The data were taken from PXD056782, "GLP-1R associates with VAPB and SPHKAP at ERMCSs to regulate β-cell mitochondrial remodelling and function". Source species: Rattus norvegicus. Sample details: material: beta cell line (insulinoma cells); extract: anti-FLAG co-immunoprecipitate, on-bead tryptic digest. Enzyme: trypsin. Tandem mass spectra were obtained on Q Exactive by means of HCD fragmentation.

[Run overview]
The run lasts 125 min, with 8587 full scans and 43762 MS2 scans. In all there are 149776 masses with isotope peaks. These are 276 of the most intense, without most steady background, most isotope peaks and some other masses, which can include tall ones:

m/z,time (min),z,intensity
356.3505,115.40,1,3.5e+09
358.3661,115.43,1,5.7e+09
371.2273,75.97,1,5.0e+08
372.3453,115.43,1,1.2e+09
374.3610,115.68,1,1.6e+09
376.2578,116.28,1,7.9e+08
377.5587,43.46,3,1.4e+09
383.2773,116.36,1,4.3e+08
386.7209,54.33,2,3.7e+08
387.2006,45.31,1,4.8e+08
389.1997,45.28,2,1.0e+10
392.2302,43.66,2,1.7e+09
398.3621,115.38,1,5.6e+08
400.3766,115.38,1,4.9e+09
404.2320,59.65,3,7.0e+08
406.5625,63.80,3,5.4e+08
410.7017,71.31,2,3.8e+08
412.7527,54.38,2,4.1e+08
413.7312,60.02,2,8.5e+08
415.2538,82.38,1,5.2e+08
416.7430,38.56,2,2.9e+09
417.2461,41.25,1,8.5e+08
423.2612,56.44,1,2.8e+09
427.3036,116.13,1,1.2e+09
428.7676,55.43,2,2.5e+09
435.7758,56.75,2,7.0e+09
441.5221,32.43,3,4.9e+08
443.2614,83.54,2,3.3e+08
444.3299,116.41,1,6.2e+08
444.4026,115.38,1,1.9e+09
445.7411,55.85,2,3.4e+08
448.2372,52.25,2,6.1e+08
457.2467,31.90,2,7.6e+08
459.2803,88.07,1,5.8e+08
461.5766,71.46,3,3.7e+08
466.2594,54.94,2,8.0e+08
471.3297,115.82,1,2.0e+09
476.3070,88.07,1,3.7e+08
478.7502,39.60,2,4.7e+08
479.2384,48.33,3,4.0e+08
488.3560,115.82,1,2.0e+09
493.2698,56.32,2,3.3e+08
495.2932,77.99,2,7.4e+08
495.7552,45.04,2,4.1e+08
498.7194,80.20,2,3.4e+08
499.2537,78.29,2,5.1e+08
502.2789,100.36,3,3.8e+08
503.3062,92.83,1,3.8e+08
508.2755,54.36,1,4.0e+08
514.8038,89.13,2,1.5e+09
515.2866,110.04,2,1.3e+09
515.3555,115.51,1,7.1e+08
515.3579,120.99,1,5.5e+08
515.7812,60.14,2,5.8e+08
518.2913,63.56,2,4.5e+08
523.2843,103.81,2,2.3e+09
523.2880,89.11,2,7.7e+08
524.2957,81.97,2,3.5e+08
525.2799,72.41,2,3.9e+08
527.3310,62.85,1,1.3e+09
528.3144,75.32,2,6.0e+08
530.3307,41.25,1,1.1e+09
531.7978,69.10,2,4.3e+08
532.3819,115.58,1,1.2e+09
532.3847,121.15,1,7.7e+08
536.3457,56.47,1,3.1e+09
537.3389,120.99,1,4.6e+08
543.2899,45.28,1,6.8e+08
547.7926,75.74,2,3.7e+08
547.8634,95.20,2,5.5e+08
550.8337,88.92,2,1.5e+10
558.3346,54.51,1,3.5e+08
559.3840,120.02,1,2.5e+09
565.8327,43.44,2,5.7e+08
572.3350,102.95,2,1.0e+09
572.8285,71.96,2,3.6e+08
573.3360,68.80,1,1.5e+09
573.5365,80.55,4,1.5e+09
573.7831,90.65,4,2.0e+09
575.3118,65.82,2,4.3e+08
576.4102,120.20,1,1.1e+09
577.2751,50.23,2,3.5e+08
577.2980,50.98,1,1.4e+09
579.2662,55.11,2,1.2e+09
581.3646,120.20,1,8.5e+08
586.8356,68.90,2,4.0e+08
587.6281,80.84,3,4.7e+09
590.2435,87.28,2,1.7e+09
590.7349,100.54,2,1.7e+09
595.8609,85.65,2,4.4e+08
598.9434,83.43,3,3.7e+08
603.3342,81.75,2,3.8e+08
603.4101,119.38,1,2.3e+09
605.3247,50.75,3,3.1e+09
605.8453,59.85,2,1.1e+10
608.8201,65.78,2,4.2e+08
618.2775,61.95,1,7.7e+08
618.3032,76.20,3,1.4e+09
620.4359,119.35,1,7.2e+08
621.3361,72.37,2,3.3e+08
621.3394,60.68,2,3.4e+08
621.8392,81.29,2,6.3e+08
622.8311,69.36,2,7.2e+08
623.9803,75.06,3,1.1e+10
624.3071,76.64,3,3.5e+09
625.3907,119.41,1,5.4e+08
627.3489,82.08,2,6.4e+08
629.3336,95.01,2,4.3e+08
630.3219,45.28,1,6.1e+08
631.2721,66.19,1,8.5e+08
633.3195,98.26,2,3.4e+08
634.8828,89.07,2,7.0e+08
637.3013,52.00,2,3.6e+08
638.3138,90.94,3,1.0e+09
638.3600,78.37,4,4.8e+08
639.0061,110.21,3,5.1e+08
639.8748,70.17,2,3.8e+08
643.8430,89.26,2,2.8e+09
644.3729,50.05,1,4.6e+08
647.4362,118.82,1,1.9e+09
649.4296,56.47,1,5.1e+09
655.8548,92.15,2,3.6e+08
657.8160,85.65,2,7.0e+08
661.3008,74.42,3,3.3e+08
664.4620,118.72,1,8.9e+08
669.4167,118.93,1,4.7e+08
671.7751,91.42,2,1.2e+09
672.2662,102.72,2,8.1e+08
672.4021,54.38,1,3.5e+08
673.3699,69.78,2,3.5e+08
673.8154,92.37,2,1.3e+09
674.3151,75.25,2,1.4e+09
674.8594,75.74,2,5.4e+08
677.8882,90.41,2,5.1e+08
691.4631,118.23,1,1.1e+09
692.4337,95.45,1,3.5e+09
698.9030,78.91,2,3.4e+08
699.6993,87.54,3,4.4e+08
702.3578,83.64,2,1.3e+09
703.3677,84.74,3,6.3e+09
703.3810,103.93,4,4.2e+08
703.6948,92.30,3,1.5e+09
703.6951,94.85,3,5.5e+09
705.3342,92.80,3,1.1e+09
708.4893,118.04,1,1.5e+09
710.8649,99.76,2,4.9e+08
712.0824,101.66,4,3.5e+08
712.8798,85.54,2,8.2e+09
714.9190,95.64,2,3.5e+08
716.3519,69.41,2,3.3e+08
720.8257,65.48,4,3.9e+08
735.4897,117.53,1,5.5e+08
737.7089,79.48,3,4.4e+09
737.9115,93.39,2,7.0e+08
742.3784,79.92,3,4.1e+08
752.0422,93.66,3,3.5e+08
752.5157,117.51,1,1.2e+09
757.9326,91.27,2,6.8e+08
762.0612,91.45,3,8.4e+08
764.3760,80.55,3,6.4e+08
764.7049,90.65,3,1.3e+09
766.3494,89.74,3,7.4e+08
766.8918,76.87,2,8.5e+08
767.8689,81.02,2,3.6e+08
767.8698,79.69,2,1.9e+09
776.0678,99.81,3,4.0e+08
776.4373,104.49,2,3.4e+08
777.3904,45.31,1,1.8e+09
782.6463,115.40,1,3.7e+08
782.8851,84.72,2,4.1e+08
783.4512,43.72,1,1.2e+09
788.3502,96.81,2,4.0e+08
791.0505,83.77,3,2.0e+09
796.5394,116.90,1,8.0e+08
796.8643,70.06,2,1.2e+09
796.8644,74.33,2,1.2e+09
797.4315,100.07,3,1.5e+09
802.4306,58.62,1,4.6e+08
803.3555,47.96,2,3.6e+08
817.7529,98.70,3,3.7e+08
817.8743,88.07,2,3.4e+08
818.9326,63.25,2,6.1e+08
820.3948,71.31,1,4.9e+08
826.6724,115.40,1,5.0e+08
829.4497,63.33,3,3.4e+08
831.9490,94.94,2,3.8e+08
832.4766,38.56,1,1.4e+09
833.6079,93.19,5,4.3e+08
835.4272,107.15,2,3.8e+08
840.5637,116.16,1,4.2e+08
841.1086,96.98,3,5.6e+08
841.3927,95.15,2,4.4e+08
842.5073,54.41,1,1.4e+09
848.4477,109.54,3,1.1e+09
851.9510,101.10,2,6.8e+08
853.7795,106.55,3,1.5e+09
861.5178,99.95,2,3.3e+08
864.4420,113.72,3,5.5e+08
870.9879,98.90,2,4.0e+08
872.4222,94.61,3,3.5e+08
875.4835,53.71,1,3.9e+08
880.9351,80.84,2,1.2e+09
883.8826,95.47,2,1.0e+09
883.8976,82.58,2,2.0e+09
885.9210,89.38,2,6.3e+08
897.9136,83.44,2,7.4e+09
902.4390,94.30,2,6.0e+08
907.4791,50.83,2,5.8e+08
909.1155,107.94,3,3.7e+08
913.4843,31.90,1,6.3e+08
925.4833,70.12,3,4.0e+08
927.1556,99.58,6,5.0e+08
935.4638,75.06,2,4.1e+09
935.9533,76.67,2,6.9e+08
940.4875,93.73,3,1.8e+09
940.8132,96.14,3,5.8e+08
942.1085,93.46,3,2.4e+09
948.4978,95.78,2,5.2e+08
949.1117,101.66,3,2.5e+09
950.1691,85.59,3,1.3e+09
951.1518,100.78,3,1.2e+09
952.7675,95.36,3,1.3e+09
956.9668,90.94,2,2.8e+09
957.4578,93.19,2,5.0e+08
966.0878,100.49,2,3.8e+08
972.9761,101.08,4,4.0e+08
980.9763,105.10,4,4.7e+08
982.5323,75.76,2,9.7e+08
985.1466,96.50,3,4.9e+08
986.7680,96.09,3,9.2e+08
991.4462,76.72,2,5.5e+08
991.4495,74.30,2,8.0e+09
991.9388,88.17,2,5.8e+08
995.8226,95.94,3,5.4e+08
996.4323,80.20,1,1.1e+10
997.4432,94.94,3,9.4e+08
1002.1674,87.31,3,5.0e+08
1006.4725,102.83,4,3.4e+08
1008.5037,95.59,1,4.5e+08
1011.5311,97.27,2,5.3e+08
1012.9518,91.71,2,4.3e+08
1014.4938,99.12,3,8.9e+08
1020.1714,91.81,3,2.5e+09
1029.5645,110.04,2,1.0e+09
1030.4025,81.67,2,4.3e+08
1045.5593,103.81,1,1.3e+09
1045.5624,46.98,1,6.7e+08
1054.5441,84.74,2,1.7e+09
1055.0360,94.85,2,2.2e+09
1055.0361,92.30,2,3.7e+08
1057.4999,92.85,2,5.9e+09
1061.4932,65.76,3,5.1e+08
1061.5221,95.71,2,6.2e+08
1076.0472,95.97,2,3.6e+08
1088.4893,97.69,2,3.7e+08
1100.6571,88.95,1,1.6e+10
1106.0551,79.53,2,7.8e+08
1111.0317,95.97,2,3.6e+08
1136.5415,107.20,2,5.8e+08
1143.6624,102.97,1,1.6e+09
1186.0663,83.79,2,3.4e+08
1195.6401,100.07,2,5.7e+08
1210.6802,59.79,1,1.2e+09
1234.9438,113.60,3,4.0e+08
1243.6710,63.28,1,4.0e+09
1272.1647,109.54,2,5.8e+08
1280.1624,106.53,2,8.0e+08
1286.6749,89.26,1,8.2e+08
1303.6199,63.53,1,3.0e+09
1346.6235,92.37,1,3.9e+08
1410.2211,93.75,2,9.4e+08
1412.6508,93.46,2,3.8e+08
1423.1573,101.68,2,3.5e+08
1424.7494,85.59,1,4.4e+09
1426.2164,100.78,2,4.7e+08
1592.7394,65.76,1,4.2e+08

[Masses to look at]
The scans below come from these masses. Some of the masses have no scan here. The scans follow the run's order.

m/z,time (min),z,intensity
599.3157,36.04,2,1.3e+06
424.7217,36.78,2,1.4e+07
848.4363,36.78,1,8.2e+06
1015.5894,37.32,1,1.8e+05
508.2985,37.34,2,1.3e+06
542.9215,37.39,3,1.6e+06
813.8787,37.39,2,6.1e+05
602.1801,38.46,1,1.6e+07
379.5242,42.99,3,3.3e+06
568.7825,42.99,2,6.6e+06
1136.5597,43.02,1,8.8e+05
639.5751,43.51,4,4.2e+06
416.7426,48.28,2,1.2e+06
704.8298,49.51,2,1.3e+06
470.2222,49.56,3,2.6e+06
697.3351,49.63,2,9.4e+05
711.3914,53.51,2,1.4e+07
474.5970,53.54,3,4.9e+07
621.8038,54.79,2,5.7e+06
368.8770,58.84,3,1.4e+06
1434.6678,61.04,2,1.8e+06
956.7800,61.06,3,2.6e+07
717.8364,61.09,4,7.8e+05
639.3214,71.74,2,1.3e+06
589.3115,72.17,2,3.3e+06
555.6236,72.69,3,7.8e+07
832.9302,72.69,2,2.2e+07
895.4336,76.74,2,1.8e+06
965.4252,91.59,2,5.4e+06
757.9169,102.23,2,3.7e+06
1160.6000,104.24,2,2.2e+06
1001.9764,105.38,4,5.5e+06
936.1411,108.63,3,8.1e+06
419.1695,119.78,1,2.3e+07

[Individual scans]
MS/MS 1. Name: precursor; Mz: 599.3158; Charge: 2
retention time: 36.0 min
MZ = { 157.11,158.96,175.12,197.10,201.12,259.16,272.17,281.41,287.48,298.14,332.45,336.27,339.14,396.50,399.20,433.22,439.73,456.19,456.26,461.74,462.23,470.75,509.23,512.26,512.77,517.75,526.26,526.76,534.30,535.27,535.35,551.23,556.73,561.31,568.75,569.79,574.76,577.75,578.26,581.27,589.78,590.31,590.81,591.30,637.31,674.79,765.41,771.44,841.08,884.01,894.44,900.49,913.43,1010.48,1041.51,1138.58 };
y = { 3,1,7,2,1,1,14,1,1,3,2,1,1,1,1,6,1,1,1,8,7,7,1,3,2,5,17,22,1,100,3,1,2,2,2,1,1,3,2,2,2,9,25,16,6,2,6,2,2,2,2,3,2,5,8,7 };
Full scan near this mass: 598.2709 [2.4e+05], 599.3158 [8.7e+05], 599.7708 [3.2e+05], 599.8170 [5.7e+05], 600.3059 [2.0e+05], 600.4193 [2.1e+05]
Best hit: RFEKPLEEK and a sodium ion in place of a proton (+21.982 Da), position not fixed by the fragments
How sure: 0.90
Peaks accounted for: {"590.81": "prec-NH3++", "526.26": "b8++", "590.31": "prec-H2O++", "1041.51": "y8", "765.41": "y6", "433.22": "b3", "637.31": "y5", "517.75": "b8-NH3++", "900.49": "b7", "298.14": "y2", "512.26": "y8-H2O++", "561.31": "b4", "771.44": "b6", "894.44": "y7"}

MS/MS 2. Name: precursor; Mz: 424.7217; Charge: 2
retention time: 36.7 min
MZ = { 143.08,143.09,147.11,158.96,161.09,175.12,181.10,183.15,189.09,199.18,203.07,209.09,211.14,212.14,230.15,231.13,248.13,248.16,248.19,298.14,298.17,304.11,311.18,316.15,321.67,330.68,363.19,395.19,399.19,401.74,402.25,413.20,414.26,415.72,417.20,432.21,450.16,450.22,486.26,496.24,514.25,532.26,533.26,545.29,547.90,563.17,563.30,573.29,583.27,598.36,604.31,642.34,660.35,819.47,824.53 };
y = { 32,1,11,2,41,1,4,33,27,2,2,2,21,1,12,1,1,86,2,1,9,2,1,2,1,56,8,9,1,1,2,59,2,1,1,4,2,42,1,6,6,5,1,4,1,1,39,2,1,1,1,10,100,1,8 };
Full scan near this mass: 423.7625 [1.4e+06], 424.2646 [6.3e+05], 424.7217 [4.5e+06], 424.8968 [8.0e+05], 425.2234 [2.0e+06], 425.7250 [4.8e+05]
Best hit: STPLSDTK
How sure: 0.99
Peaks accounted for: {"660.35": "y6", "248.16": "y2", "413.20": "PLSD internal", "330.68": "y6++", "450.22": "y4", "161.09": "a2", "563.30": "y5", "183.15": "PL-CO internal", "189.09": "b2", "211.14": "PL internal", "230.15": "y2-H2O", "147.11": "y1", "642.34": "y6-H2O", "298.17": "PLS internal", "363.19": "y3", "514.25": "PLSDT internal", "432.21": "y4-H2O", "545.29": "y5-H2O", "316.15": "LSD internal", "304.11": "SDT internal", "203.07": "SD internal", "417.20": "LSDT internal", "231.13": "y2-NH3", "486.26": "b5", "583.27": "b6-H2O", "415.72": "prec-H2O++", "321.67": "y6-H2O++"}

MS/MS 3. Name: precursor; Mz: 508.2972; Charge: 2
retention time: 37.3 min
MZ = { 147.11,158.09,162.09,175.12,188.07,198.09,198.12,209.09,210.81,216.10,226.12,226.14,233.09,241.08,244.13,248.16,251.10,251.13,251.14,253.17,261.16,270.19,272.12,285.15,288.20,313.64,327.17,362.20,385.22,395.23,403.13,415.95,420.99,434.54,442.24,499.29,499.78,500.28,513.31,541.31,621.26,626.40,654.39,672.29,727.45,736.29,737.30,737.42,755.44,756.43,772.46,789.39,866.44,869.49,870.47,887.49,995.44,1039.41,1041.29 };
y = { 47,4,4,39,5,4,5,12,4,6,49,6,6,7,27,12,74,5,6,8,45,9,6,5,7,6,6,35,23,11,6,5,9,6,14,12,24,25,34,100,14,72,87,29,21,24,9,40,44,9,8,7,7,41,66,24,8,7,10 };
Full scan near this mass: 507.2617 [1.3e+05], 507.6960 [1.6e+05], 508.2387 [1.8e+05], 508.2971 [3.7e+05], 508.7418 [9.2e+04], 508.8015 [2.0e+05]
Best hit: LRDGVITNK
How sure: 0.99
Peaks accounted for: {"541.31": "b5", "654.39": "b6", "626.40": "a6", "147.11": "y1", "261.16": "y2", "755.44": "b7", "869.49": "b8", "737.42": "b7-H2O", "362.20": "y3", "513.31": "a5", "244.13": "y2-NH3", "500.28": "prec-NH3++ M+1", "499.78": "prec-NH3++", "385.22": "b3", "727.45": "a7", "442.24": "b4", "499.29": "prec-H2O++", "270.19": "b2", "253.17": "b2-NH3", "272.12": "DGV internal", "216.10": "TN internal", "198.09": "TN-H2O internal"}

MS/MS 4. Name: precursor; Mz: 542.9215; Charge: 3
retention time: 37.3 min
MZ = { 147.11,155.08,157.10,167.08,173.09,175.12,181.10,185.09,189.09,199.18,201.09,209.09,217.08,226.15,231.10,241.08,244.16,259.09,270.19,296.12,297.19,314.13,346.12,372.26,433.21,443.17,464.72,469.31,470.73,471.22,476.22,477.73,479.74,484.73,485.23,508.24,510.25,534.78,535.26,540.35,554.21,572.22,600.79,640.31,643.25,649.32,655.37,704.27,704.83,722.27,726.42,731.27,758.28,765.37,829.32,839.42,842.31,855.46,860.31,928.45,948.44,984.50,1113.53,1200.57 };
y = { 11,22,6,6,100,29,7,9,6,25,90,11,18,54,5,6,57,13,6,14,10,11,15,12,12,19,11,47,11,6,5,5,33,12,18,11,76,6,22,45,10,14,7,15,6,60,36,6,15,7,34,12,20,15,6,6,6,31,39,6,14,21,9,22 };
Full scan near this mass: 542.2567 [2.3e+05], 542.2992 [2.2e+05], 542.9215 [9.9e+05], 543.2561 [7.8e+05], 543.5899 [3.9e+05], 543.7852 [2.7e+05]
Best hit: AEEPSEEEADAPKPK
How sure: 0.99
Peaks accounted for: {"173.09": "a2", "201.09": "b2", "649.32": "y12++", "244.16": "y2", "226.15": "y2-H2O", "469.31": "y4", "540.35": "y5", "655.37": "y6", "726.42": "y7", "855.46": "y8", "1200.57": "y11", "984.50": "y9", "443.17": "EEPS internal", "217.08": "SE internal", "640.31": "y12-H2O++", "704.83": "y13-H2O++", "346.12": "SEE internal", "296.12": "EPS-H2O internal", "572.22": "PSEEE internal", "259.09": "EE internal", "433.21": "y12+++", "372.26": "y3", "314.13": "EPS internal", "147.11": "y1", "297.19": "APK internal", "185.09": "PS internal", "1113.53": "y10", "600.79": "y11++", "241.08": "EE-H2O internal", "189.09": "SE-CO internal", "643.25": "b6", "157.10": "PS-CO internal", "167.08": "PS-H2O internal", "231.10": "EE-CO internal"}

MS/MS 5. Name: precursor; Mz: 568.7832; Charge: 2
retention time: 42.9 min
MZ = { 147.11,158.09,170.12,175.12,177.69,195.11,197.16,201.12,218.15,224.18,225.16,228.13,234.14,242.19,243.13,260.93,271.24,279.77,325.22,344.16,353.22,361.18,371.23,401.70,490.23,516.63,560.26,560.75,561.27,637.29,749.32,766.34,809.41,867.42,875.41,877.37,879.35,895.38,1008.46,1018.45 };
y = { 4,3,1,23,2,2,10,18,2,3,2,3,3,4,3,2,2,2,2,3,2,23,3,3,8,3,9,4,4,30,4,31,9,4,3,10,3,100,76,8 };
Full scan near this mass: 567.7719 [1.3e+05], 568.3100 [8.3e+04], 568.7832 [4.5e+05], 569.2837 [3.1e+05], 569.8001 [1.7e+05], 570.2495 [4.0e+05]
Best hit: KLEEFEGER
How sure: 0.99
Peaks accounted for: {"895.38": "y7", "1008.46": "y8", "766.34": "y6", "637.29": "y5", "175.12": "y1", "361.18": "y3", "877.37": "y7-H2O", "490.23": "y4", "242.19": "b2", "243.13": "LE internal", "371.23": "b3", "344.16": "y3-NH3", "158.09": "y1-NH3", "224.18": "b2-H2O", "225.16": "b2-NH3", "353.22": "b3-H2O"}

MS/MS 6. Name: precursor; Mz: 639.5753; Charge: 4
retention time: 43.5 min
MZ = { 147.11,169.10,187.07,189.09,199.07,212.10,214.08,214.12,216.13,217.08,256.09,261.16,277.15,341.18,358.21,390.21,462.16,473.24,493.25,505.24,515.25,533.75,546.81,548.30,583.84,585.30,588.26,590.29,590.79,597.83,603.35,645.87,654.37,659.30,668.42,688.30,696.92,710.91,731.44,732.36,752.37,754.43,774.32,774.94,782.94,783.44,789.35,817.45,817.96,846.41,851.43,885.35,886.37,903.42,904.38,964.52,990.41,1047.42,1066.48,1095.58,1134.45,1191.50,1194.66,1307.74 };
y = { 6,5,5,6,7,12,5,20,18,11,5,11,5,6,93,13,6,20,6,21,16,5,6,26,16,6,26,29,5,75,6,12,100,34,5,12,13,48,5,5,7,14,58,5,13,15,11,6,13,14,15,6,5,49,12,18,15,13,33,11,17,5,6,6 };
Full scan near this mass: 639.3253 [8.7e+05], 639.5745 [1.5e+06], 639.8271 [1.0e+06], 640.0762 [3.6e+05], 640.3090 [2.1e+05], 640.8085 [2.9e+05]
Best hit: SKKPARPNSEVLLSGSEDADDPNK with an M+1 precursor
How sure: 0.99
Peaks accounted for: {"654.37": "b12++", "358.21": "y3", "597.83": "b11++", "774.32": "y7", "710.91": "b13++", "659.30": "y6", "548.30": "b10++", "588.26": "y5", "473.24": "y4", "216.13": "b2", "1134.45": "y11", "783.44": "b15++ M+1", "990.41": "y9", "754.43": "b14++", "1047.42": "y10", "782.94": "b15++", "645.87": "b12-NH3++", "212.10": "PN internal", "217.08": "SE internal", "1095.58": "b10", "261.16": "y2", "199.07": "SE-H2O internal", "189.09": "SE-CO internal", "341.18": "y3-NH3", "1307.74": "b12", "147.11": "y1", "885.35": "y8-H2O", "817.45": "b16-H2O++", "1194.66": "b11", "187.07": "DA internal", "668.42": "b6", "169.10": "PA internal"}

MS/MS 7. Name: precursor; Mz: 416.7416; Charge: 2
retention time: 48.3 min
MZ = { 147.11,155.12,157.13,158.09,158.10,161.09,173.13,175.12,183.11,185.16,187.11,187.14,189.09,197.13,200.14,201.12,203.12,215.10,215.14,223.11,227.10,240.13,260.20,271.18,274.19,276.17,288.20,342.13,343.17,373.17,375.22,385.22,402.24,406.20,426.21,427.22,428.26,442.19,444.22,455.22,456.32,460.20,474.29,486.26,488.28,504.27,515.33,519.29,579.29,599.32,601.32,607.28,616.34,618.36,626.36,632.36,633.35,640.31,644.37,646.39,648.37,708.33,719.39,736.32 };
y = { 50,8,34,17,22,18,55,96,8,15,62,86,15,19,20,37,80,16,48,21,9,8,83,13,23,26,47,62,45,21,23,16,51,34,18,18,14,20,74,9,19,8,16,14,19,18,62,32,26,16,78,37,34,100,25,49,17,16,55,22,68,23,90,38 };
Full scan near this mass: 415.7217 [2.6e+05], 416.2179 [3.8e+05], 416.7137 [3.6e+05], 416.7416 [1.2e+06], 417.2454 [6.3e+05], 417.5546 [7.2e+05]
Best hit: LSGTVDIK
How sure: 0.99
Peaks accounted for: {"719.39": "y7", "260.20": "y2", "173.13": "a2", "147.11": "y1", "632.36": "y6", "201.12": "b2", "375.22": "y3", "474.29": "y4", "183.11": "b2-H2O", "240.13": "b3-H2O"}

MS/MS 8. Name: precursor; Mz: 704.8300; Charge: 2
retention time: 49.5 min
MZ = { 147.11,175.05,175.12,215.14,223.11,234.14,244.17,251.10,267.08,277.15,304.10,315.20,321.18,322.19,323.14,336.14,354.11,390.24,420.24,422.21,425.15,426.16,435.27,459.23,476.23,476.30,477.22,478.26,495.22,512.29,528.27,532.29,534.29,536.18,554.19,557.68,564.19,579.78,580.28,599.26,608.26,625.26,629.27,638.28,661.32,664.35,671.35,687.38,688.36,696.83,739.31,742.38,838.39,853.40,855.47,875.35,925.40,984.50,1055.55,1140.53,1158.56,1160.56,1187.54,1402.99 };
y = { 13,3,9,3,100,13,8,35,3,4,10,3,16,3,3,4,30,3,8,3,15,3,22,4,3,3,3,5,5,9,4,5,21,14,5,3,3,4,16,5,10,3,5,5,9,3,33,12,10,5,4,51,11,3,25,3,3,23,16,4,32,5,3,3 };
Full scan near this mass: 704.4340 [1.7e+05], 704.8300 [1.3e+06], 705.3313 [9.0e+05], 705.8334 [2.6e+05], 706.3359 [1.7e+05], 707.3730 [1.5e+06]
Best hit: SYCAEIAHNVSSK
How sure: 0.99
Peaks accounted for: {"223.11": "a2", "742.38": "y7", "251.10": "b2", "671.35": "y6", "1158.56": "y11", "354.11": "b3", "855.47": "y8", "984.50": "y9", "534.29": "y5", "321.18": "y3", "1055.55": "y10", "425.15": "b4", "536.18": "b5-H2O", "147.11": "y1", "234.14": "y2", "304.10": "CAE internal", "661.32": "y12++", "420.24": "y4", "554.19": "b5", "528.27": "y10++", "579.78": "y11++", "323.14": "AHN internal", "175.05": "CA internal", "322.19": "IAH internal", "422.21": "AHNV internal", "267.08": "YC internal"}

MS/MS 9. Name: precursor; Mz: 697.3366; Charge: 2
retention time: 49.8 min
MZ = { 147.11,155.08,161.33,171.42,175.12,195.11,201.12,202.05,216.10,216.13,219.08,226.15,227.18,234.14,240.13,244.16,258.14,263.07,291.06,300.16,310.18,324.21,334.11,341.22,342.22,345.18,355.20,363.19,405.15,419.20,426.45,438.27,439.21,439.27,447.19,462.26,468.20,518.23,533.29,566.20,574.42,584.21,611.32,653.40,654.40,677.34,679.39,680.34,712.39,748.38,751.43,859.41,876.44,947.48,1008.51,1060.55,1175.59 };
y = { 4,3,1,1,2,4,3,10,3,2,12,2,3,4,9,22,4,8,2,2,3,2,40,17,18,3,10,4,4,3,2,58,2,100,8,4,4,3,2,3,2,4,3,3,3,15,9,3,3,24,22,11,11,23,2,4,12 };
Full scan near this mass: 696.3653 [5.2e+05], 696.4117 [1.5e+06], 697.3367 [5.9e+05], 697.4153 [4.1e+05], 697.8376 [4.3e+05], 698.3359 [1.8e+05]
Best hit: AM(+15.99)DLAQAGSAVESK
How sure: 0.99
Peaks accounted for: {"334.11": "b3", "748.38": "y8", "947.48": "y10", "677.34": "y7", "219.08": "b2", "1175.59": "y12", "859.41": "y9-NH3", "876.44": "y9", "240.13": "SAV-H2O internal", "447.19": "b4", "147.11": "y1", "1060.55": "y11", "258.14": "SAV internal", "234.14": "y2", "363.19": "y3", "462.26": "y4", "345.18": "y3-H2O", "155.08": "b2-CH4SO", "419.20": "a4", "216.10": "AGS internal", "518.23": "b5", "533.29": "y5", "300.16": "DLA internal", "216.13": "y2-H2O"}

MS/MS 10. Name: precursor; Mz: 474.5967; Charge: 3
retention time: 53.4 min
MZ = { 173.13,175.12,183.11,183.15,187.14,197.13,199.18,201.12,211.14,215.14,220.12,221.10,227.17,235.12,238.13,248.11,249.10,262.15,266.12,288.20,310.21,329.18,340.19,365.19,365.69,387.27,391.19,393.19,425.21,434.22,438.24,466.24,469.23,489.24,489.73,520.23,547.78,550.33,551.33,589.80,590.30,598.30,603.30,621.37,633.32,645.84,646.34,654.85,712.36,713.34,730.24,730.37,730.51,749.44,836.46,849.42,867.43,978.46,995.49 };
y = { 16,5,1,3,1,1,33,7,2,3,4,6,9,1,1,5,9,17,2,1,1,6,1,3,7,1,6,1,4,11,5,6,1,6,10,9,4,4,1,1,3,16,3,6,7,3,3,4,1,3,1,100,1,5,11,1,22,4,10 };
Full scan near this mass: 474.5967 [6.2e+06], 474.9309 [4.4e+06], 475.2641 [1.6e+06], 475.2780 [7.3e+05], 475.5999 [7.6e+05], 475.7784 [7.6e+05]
Best hit: LLTVQHPLEESR
How sure: 0.99
Peaks accounted for: {"730.37": "y6", "199.18": "a2", "867.43": "y7", "262.15": "y2", "173.13": "TV-CO internal", "598.30": "y10++", "434.22": "y7++", "489.73": "y8-NH3++", "995.49": "y8", "227.17": "b2", "520.23": "y4", "201.12": "TV internal", "365.69": "y6++", "633.32": "y5", "489.24": "y8-H2O++", "329.18": "TVQ internal", "391.19": "y3", "466.24": "TVQH internal", "175.12": "y1", "654.85": "y11++", "425.21": "y7-H2O++", "547.78": "y9++", "978.46": "y8-NH3", "645.84": "y11-H2O++", "365.19": "VQH internal", "713.34": "y6-NH3", "183.15": "PL-CO internal", "646.34": "y11-NH3++", "215.14": "LT internal", "211.14": "PL internal", "266.12": "QH internal", "849.42": "y7-H2O", "469.23": "PLEE internal", "187.14": "LT-CO internal", "712.36": "y6-H2O", "340.19": "PLE internal", "183.11": "TV-H2O internal", "197.13": "LT-H2O internal", "238.13": "QH-CO internal", "310.21": "b3-H2O", "235.12": "HP internal"}

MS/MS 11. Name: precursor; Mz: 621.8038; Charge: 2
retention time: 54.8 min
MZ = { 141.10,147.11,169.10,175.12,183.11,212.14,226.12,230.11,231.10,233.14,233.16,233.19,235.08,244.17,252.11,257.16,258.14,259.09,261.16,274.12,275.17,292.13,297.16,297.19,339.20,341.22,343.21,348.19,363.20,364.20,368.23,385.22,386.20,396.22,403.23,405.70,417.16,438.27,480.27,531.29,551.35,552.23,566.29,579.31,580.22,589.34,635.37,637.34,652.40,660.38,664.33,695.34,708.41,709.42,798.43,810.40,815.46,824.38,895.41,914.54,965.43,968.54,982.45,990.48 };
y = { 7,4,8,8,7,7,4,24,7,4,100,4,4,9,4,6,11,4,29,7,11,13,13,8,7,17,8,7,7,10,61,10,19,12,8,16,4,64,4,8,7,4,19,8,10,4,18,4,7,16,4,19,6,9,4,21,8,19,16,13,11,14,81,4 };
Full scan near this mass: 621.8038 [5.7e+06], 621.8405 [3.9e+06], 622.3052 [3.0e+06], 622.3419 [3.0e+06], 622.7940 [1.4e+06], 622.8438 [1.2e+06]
Best hit: FLSAEEYQQK
How sure: 0.99
Peaks accounted for: {"233.16": "a2", "982.45": "y8", "261.16": "b2", "695.34": "y5", "566.29": "y4", "824.38": "y6", "386.20": "y3-NH3", "895.41": "y7", "965.43": "y8-NH3", "275.17": "y2", "258.14": "y2-NH3", "385.22": "y3-H2O", "403.23": "y3", "348.19": "b3", "257.16": "y2-H2O", "417.16": "SAEE internal", "147.11": "y1"}

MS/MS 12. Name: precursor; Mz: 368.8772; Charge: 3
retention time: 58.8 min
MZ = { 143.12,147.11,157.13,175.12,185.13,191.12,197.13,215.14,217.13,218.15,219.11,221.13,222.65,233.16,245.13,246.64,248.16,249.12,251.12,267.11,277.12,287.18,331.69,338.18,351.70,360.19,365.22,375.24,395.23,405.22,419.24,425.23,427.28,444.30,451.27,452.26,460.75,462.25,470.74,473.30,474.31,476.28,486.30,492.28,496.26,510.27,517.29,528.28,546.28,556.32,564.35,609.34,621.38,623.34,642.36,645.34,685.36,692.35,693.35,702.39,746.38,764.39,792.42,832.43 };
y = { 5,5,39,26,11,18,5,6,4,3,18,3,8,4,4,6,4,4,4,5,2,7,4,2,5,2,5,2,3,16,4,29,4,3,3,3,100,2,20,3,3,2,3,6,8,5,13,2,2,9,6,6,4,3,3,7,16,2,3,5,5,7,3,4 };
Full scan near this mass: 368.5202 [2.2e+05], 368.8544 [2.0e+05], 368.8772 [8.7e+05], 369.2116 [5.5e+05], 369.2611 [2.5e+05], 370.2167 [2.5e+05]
Best hit: ALAFEELRR
How sure: 0.99
Peaks accounted for: {"460.75": "y7++", "157.13": "a2", "425.23": "y6++", "175.12": "y1", "219.11": "AF internal", "191.12": "AF-CO internal", "685.36": "y5-NH3", "517.29": "y8++", "185.13": "b2", "556.32": "y4-NH3", "222.65": "y3++", "287.18": "y4++", "351.70": "y5++", "702.39": "y5", "427.28": "y3-NH3", "249.12": "FE-CO internal", "832.43": "y6-NH3", "444.30": "y3", "277.12": "FE internal", "528.28": "EELR internal"}

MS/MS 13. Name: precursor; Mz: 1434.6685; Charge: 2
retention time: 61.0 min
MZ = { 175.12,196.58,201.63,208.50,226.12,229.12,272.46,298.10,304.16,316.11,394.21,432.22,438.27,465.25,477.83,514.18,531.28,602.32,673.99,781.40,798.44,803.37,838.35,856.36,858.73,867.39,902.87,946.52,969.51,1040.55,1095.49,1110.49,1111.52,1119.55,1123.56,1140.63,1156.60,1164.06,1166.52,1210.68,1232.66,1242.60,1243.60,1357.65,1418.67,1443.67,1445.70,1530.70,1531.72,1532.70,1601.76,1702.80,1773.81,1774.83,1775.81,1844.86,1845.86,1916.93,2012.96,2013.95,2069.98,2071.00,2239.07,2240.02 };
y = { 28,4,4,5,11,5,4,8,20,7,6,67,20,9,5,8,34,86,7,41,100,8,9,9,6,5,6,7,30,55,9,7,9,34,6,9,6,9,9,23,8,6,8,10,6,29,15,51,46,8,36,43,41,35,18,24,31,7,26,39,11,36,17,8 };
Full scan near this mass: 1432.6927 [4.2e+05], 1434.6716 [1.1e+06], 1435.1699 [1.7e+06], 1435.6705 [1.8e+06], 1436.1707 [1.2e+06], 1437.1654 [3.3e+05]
Best hit: VEGEESPAGPAAATASSNSDAGNPVAVQER
How sure: 0.99
Peaks accounted for: {"798.44": "y7", "602.32": "y5", "432.22": "y3", "1040.55": "y10", "1530.70": "y15", "1702.80": "y17", "1773.81": "y18", "2013.95": "y21 M+1", "1601.76": "y16", "531.28": "y4", "1119.55": "y24++", "1845.86": "y19 M+1", "969.51": "y9", "1443.67": "y14", "175.12": "y1", "2012.96": "y21", "1844.86": "y19", "304.16": "y2", "226.12": "PAG internal", "2069.98": "y22", "1095.49": "b12", "1166.52": "b13", "838.35": "b9-H2O", "856.36": "b9", "465.25": "PAGPAA internal", "1243.60": "y12 M+1", "298.10": "EGE-H2O internal", "316.11": "EGE internal", "1242.60": "y12", "394.21": "PAGPA internal", "229.12": "b2"}

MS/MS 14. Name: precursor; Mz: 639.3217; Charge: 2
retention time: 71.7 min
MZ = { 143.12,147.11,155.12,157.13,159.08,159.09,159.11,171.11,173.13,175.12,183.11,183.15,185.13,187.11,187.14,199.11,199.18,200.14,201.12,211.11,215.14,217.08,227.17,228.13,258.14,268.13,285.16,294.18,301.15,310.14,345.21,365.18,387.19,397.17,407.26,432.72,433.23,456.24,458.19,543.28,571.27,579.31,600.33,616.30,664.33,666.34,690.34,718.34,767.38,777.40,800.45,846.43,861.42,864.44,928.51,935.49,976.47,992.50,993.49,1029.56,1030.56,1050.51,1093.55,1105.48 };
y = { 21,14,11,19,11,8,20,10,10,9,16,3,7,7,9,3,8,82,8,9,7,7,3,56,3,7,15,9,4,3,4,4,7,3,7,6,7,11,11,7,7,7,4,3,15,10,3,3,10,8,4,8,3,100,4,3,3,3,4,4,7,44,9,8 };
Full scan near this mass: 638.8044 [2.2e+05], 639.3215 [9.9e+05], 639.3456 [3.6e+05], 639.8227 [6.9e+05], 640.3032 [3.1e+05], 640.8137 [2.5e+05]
Best hit: NLGEPTSGDLFK
How sure: 0.99
Peaks accounted for: {"864.44": "y8", "200.14": "a2", "228.13": "b2", "1050.51": "y10", "143.12": "LG-CO internal", "285.16": "b3", "147.11": "y1", "458.19": "PTSGD internal", "171.11": "LG internal", "767.38": "y7", "666.34": "y6", "211.11": "b2-NH3", "294.18": "y2", "846.43": "y8-H2O", "268.13": "b3-NH3", "407.26": "y3", "571.27": "PTSGDL internal", "579.31": "y5", "432.72": "y8++", "993.49": "y9", "397.17": "b4-NH3", "199.11": "PT internal", "976.47": "y9-NH3"}

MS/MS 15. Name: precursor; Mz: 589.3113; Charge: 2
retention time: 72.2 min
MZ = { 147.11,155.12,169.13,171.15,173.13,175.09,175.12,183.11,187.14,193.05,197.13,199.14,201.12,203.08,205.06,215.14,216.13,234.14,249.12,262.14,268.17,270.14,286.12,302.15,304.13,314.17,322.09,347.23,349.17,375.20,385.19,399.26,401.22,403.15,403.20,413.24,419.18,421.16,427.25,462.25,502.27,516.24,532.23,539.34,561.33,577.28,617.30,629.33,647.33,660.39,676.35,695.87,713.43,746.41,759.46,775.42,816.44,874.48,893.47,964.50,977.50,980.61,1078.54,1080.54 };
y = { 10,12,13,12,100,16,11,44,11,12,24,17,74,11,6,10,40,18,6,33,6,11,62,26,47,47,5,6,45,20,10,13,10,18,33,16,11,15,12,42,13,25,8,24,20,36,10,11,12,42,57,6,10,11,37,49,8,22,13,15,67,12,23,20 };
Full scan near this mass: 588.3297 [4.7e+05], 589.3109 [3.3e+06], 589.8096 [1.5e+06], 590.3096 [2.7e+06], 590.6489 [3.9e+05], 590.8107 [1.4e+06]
Best hit: VTCVVVDISKD
How sure: 0.99
Peaks accounted for: {"173.13": "a2", "201.12": "b2", "977.50": "y9", "286.12": "b3-H2O", "676.35": "y6", "775.42": "y7", "314.17": "VVD internal", "304.13": "b3", "349.17": "y3", "183.11": "b2-H2O", "462.25": "y4", "216.13": "SK internal", "577.28": "y5", "262.14": "y2", "403.20": "b4", "302.15": "CVV internal", "1078.54": "y10", "874.48": "y8", "375.20": "a4", "199.14": "VV internal", "175.09": "CV-CO internal", "413.24": "VVVD internal", "502.27": "b5", "427.25": "VVDI internal", "171.15": "VV-CO internal", "203.08": "CV internal", "385.19": "b4-H2O", "401.22": "CVVV internal", "205.06": "TC internal"}

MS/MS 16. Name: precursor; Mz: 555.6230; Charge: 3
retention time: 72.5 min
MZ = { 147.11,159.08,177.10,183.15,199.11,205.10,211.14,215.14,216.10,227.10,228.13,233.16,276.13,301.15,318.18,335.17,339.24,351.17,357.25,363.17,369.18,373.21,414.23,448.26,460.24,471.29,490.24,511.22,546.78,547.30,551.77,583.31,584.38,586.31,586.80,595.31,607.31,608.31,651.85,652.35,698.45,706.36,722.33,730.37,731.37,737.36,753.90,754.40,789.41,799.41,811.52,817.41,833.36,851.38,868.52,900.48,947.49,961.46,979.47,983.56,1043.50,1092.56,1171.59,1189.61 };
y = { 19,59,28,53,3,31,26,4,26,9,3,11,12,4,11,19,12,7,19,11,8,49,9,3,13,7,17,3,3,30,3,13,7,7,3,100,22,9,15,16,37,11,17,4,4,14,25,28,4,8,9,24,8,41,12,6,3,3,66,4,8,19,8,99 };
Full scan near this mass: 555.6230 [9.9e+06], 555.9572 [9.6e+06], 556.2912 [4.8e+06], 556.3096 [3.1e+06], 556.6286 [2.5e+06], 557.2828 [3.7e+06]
Best hit: SAGFIPIKEDFSPEK
How sure: 0.99
Peaks accounted for: {"595.31": "y10++", "1189.61": "y10", "979.47": "y8", "159.08": "b2", "183.15": "IP-CO internal", "373.21": "y3", "851.38": "y7", "205.10": "GF internal", "177.10": "GF-CO internal", "754.40": "y13++ M+1", "211.14": "IP internal", "216.10": "b3", "753.90": "y13++", "607.31": "y5", "1092.56": "y9", "335.17": "a4", "147.11": "y1", "722.33": "y6", "490.24": "y8++", "652.35": "y11++ M+1", "651.85": "y11++", "460.24": "y4", "583.31": "PIKED internal", "339.24": "PIK internal", "276.13": "AGF internal", "363.17": "b4", "318.18": "GFI internal", "227.10": "PE internal", "833.36": "y7-H2O", "1171.59": "y10-H2O", "586.31": "y10-H2O++", "789.41": "y14++", "730.37": "PIKEDF internal", "546.78": "y9++", "961.46": "y8-H2O", "586.80": "y10-NH3++", "199.11": "PE-CO internal"}

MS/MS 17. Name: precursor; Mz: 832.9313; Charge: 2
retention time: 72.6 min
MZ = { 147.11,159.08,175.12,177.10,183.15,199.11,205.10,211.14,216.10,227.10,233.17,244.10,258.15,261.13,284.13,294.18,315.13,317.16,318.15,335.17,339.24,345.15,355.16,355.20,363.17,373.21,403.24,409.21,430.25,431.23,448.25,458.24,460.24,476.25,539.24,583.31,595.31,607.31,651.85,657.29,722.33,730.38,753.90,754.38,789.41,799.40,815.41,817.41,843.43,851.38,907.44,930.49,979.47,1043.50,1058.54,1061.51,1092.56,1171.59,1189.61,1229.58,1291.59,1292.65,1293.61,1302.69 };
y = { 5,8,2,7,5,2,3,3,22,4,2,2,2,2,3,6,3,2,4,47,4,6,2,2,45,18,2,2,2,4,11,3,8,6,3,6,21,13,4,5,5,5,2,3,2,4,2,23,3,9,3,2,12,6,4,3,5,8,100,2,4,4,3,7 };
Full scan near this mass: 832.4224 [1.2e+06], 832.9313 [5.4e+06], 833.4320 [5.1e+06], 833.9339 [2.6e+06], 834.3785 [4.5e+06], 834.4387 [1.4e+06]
The same neutral mass as scan 16, in a different charge state and at about the same time. Recurring here: scan 16's y7, y8, y9, y10, y10++, y11++, y13++ and y14++.
Best hit: SAGFIPIKEDFSPEK
How sure: 0.99
Peaks accounted for: {"1189.61": "y10", "335.17": "a4", "363.17": "b4", "216.10": "b3", "595.31": "y10++", "373.21": "y3", "607.31": "y5", "979.47": "y8", "448.25": "a5", "851.38": "y7", "159.08": "b2", "460.24": "y4", "1171.59": "y10-H2O", "1302.69": "y11", "177.10": "GF-CO internal", "345.15": "b4-H2O", "476.25": "b5", "583.31": "PIKED internal", "1092.56": "y9", "147.11": "y1", "730.38": "PIKEDF internal", "183.15": "IP-CO internal", "722.33": "y6", "651.85": "y11++", "227.10": "PE internal", "339.24": "PIK internal", "1058.54": "b10", "1292.65": "b12", "458.24": "b5-H2O", "205.10": "GF internal", "211.14": "IP internal", "199.11": "PE-CO internal", "789.41": "y14++", "753.90": "y13++", "258.15": "y2-H2O", "355.20": "y3-H2O"}

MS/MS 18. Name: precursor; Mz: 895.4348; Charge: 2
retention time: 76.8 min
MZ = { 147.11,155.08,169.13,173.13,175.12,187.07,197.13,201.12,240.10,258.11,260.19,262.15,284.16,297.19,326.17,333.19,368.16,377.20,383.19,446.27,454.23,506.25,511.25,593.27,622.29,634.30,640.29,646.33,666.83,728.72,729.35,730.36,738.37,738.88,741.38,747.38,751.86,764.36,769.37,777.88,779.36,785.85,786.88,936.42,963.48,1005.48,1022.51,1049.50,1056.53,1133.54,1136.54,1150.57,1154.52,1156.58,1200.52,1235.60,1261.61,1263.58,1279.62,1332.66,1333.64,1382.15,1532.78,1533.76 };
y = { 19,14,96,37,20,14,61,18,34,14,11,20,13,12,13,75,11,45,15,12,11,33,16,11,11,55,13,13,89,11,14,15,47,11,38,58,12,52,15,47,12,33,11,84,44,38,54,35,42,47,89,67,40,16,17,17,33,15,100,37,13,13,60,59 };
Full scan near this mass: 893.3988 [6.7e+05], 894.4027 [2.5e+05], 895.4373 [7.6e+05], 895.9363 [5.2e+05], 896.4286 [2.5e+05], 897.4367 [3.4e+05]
Best hit: ADAGPVEQQFLQETEK
How sure: 0.99
Peaks accounted for: {"1279.62": "y10", "1150.57": "y9", "1532.78": "y13", "747.38": "y6", "634.30": "y5", "1022.51": "y8", "1133.54": "y9-NH3", "738.37": "y12++", "377.20": "y3", "1005.48": "y8-NH3", "240.10": "b3-H2O", "1261.61": "y10-H2O", "506.25": "y4", "147.11": "y1", "511.25": "b6", "383.19": "GPVE internal", "730.36": "y6-NH3", "258.11": "b3", "187.07": "b2", "640.29": "b7", "326.17": "PVE internal", "454.23": "PVEQ internal", "622.29": "b7-H2O"}

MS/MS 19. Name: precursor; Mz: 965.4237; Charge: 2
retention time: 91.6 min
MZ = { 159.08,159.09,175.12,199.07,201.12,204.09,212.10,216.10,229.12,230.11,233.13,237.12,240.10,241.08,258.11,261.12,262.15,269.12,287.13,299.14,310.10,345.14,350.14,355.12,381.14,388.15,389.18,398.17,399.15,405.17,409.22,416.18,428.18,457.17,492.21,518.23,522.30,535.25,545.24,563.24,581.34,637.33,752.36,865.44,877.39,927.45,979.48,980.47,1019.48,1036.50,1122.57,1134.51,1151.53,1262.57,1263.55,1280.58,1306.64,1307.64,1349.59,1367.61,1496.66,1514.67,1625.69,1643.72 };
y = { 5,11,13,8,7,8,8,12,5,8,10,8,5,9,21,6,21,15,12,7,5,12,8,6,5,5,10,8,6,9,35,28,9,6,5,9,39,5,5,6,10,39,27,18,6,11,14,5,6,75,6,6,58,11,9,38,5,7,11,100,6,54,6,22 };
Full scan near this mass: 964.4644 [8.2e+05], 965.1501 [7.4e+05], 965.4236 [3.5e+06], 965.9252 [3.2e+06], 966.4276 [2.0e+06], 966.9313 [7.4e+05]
Best hit: ASQEFSEDGNLDDIFSR
How sure: 0.99
Peaks accounted for: {"1367.61": "y12", "1036.50": "y9", "1151.53": "y10", "1514.67": "y13", "637.33": "y5", "522.30": "y4", "1280.58": "y11", "409.22": "y3", "416.18": "b4", "752.36": "y6", "1643.72": "y14", "262.15": "y2", "258.11": "QE internal", "865.44": "y7", "269.12": "b3-H2O", "979.48": "y8", "175.12": "y1", "345.14": "SQE internal", "216.10": "SQ internal", "287.13": "b3", "1262.57": "y11-H2O", "1349.59": "y12-H2O", "405.17": "QEF internal", "1263.55": "y11-NH3", "398.17": "b4-H2O", "230.11": "QE-CO internal", "201.12": "LD-CO internal", "1625.69": "y14-H2O", "1496.66": "y13-H2O", "563.24": "b5", "399.15": "b4-NH3", "1019.48": "y9-NH3", "877.39": "y15-H2O++", "1134.51": "y10-NH3", "229.12": "LD internal", "240.10": "QE-H2O internal", "492.21": "SQEF internal", "159.08": "b2", "535.25": "a5", "545.24": "b5-H2O"}

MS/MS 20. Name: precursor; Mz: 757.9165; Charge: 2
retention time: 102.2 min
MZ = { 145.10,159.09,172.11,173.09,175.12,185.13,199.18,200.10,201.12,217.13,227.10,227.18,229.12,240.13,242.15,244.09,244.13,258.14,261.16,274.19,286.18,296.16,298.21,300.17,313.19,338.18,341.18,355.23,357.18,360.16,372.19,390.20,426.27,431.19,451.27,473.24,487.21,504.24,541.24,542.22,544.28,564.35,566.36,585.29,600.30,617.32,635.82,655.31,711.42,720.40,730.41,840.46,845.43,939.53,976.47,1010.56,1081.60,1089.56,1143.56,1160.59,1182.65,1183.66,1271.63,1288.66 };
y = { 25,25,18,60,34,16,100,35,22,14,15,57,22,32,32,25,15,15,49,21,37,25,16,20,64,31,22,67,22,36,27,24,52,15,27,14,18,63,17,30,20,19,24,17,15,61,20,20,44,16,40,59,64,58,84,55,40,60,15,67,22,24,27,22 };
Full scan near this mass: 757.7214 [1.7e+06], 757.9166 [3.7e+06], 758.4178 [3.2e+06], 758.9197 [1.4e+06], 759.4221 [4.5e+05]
Best hit: LLQALMDILNEKN
How sure: 0.99
Peaks accounted for: {"199.18": "a2", "976.47": "y8", "355.23": "b3", "1160.59": "y10", "845.43": "y7", "313.19": "LQA internal", "504.24": "y4", "617.32": "y5", "1089.56": "y9", "227.18": "b2", "426.27": "b4", "261.16": "y2", "730.41": "y6", "360.16": "LMD internal", "200.10": "QA internal", "240.13": "EK-H2O internal", "242.15": "LQ internal", "1271.63": "y11-NH3", "372.19": "y3-H2O", "244.09": "NE internal", "390.20": "y3", "1288.66": "y11", "229.12": "DI internal", "357.18": "LNE internal", "201.12": "DI-CO internal", "635.82": "y11-H2O++", "487.21": "y4-NH3", "172.11": "QA-CO internal", "185.13": "AL internal", "431.19": "ALMD internal", "1143.56": "y10-NH3", "244.13": "y2-NH3", "600.30": "y5-NH3", "258.14": "EK internal", "473.24": "LMDI internal"}

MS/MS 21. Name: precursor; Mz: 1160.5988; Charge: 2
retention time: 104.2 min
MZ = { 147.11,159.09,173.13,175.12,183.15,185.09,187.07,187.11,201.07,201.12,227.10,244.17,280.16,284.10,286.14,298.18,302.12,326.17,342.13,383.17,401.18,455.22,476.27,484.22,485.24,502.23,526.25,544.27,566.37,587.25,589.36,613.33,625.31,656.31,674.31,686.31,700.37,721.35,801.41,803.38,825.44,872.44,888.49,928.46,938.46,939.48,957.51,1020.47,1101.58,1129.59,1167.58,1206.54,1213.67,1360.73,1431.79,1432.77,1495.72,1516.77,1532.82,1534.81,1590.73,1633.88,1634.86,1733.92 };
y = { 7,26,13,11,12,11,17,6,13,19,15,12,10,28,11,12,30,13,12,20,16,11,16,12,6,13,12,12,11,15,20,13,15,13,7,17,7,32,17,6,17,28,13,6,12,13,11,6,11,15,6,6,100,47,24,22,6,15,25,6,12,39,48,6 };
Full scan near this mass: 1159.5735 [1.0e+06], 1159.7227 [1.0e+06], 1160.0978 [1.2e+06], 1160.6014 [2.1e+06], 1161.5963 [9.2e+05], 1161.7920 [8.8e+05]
Best hit: GEVPCTVTTAFPLDEAVLSELK with an M+1 precursor
How sure: 0.99
Peaks accounted for: {"1213.67": "y11", "1360.73": "y12", "1633.88": "y15", "302.12": "PCT internal", "284.10": "PCT-H2O internal", "1532.82": "y14", "1431.79": "y13", "589.36": "y5", "187.07": "b2", "686.31": "b7", "401.18": "VPCT internal", "476.27": "y4", "625.31": "PLDEAV internal", "587.25": "b6", "502.23": "PCTVT internal", "888.49": "y8", "326.17": "EVP internal", "526.25": "PLDEA internal", "455.22": "PLDE internal", "286.14": "b3", "147.11": "y1"}

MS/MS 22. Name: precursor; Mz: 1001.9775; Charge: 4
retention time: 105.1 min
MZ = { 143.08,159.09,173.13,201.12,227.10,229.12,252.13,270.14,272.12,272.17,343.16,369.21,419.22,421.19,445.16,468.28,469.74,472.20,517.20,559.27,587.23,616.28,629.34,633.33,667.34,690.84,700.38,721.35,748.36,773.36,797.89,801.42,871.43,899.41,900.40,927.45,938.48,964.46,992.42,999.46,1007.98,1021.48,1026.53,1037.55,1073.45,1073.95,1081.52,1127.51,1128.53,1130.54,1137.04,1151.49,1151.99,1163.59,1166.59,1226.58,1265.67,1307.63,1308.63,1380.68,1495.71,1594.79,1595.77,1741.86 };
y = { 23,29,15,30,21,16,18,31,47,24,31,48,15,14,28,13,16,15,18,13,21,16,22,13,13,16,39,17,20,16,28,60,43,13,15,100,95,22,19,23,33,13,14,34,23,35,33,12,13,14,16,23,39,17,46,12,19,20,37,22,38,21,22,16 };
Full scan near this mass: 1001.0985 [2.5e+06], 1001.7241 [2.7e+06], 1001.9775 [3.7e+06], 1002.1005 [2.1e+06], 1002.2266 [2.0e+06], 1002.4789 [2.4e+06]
Best hit: unknown

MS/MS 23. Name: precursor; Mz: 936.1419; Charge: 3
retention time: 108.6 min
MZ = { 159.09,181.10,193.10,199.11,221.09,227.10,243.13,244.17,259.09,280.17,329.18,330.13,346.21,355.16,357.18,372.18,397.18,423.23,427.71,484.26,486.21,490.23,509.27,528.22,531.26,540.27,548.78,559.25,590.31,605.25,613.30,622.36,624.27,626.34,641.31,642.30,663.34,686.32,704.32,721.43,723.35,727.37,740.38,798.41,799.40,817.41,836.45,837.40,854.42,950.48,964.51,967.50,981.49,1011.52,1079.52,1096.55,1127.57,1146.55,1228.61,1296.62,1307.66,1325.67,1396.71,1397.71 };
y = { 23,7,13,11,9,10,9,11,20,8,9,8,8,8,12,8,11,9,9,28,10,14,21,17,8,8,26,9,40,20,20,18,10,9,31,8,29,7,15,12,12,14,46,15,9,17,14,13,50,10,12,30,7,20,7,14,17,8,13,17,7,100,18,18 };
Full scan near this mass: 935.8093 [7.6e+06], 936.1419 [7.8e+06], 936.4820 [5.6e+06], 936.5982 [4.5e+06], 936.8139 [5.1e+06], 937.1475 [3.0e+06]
Best hit: NPNAMLVNLEEALAPTYQDVLYQAK with an M+1 precursor
How sure: 0.98
Peaks accounted for: {"1325.67": "y11", "854.42": "b8", "740.38": "b7", "641.31": "b6", "967.50": "b9", "663.34": "y11++", "509.27": "y4", "605.25": "PTYQD internal", "259.09": "EE internal", "622.36": "y5", "1397.71": "y12 M+1", "1396.71": "y12", "1127.57": "y9", "528.22": "b5", "1296.62": "b12", "704.32": "PTYQDV internal", "490.23": "PTYQ internal", "836.45": "y7", "1096.55": "b10", "1228.61": "y10", "837.40": "b8-NH3", "964.51": "y8", "723.35": "b7-NH3", "357.18": "NLE internal", "199.11": "PT internal", "397.18": "b4", "950.48": "b9-NH3", "624.27": "b6-NH3", "243.13": "LE internal", "329.18": "y3-NH3", "346.21": "y3", "330.13": "EEA internal", "372.18": "LEE internal", "1307.66": "y11-H2O", "1079.52": "b10-NH3", "181.10": "PT-H2O internal"}

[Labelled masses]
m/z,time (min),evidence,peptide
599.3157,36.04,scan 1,RFEKPLEEK + a sodium ion in place of a proton (+21.982 Da) (site open)
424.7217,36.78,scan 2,STPLSDTK
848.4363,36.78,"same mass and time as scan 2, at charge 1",STPLSDTK
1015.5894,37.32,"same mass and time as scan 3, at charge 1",LRDGVITNK
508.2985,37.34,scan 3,LRDGVITNK
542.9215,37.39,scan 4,AEEPSEEEADAPKPK
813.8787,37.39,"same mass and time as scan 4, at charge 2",AEEPSEEEADAPKPK
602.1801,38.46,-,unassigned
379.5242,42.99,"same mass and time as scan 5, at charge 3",KLEEFEGER
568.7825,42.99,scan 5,KLEEFEGER
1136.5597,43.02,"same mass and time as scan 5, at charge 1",KLEEFEGER
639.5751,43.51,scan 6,SKKPARPNSEVLLSGSEDADDPNK with an M+1 precursor
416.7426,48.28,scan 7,LSGTVDIK
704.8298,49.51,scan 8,SYCAEIAHNVSSK
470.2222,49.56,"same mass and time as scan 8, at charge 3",SYCAEIAHNVSSK
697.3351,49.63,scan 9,AM(+15.99)DLAQAGSAVESK
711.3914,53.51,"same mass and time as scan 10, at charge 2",LLTVQHPLEESR
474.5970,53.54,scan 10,LLTVQHPLEESR
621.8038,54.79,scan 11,FLSAEEYQQK
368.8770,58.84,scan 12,ALAFEELRR
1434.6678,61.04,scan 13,VEGEESPAGPAAATASSNSDAGNPVAVQER
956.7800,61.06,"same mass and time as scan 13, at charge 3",VEGEESPAGPAAATASSNSDAGNPVAVQER
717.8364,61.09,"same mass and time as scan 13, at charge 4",VEGEESPAGPAAATASSNSDAGNPVAVQER
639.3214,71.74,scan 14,NLGEPTSGDLFK
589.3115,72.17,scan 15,VTCVVVDISKD
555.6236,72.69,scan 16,SAGFIPIKEDFSPEK
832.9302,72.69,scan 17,SAGFIPIKEDFSPEK
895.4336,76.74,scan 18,ADAGPVEQQFLQETEK
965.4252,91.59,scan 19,ASQEFSEDGNLDDIFSR
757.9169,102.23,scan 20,LLQALMDILNEKN
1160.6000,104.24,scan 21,GEVPCTVTTAFPLDEAVLSELK with an M+1 precursor
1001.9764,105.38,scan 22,unassigned
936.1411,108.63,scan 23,NPNAMLVNLEEALAPTYQDVLYQAK with an M+1 precursor
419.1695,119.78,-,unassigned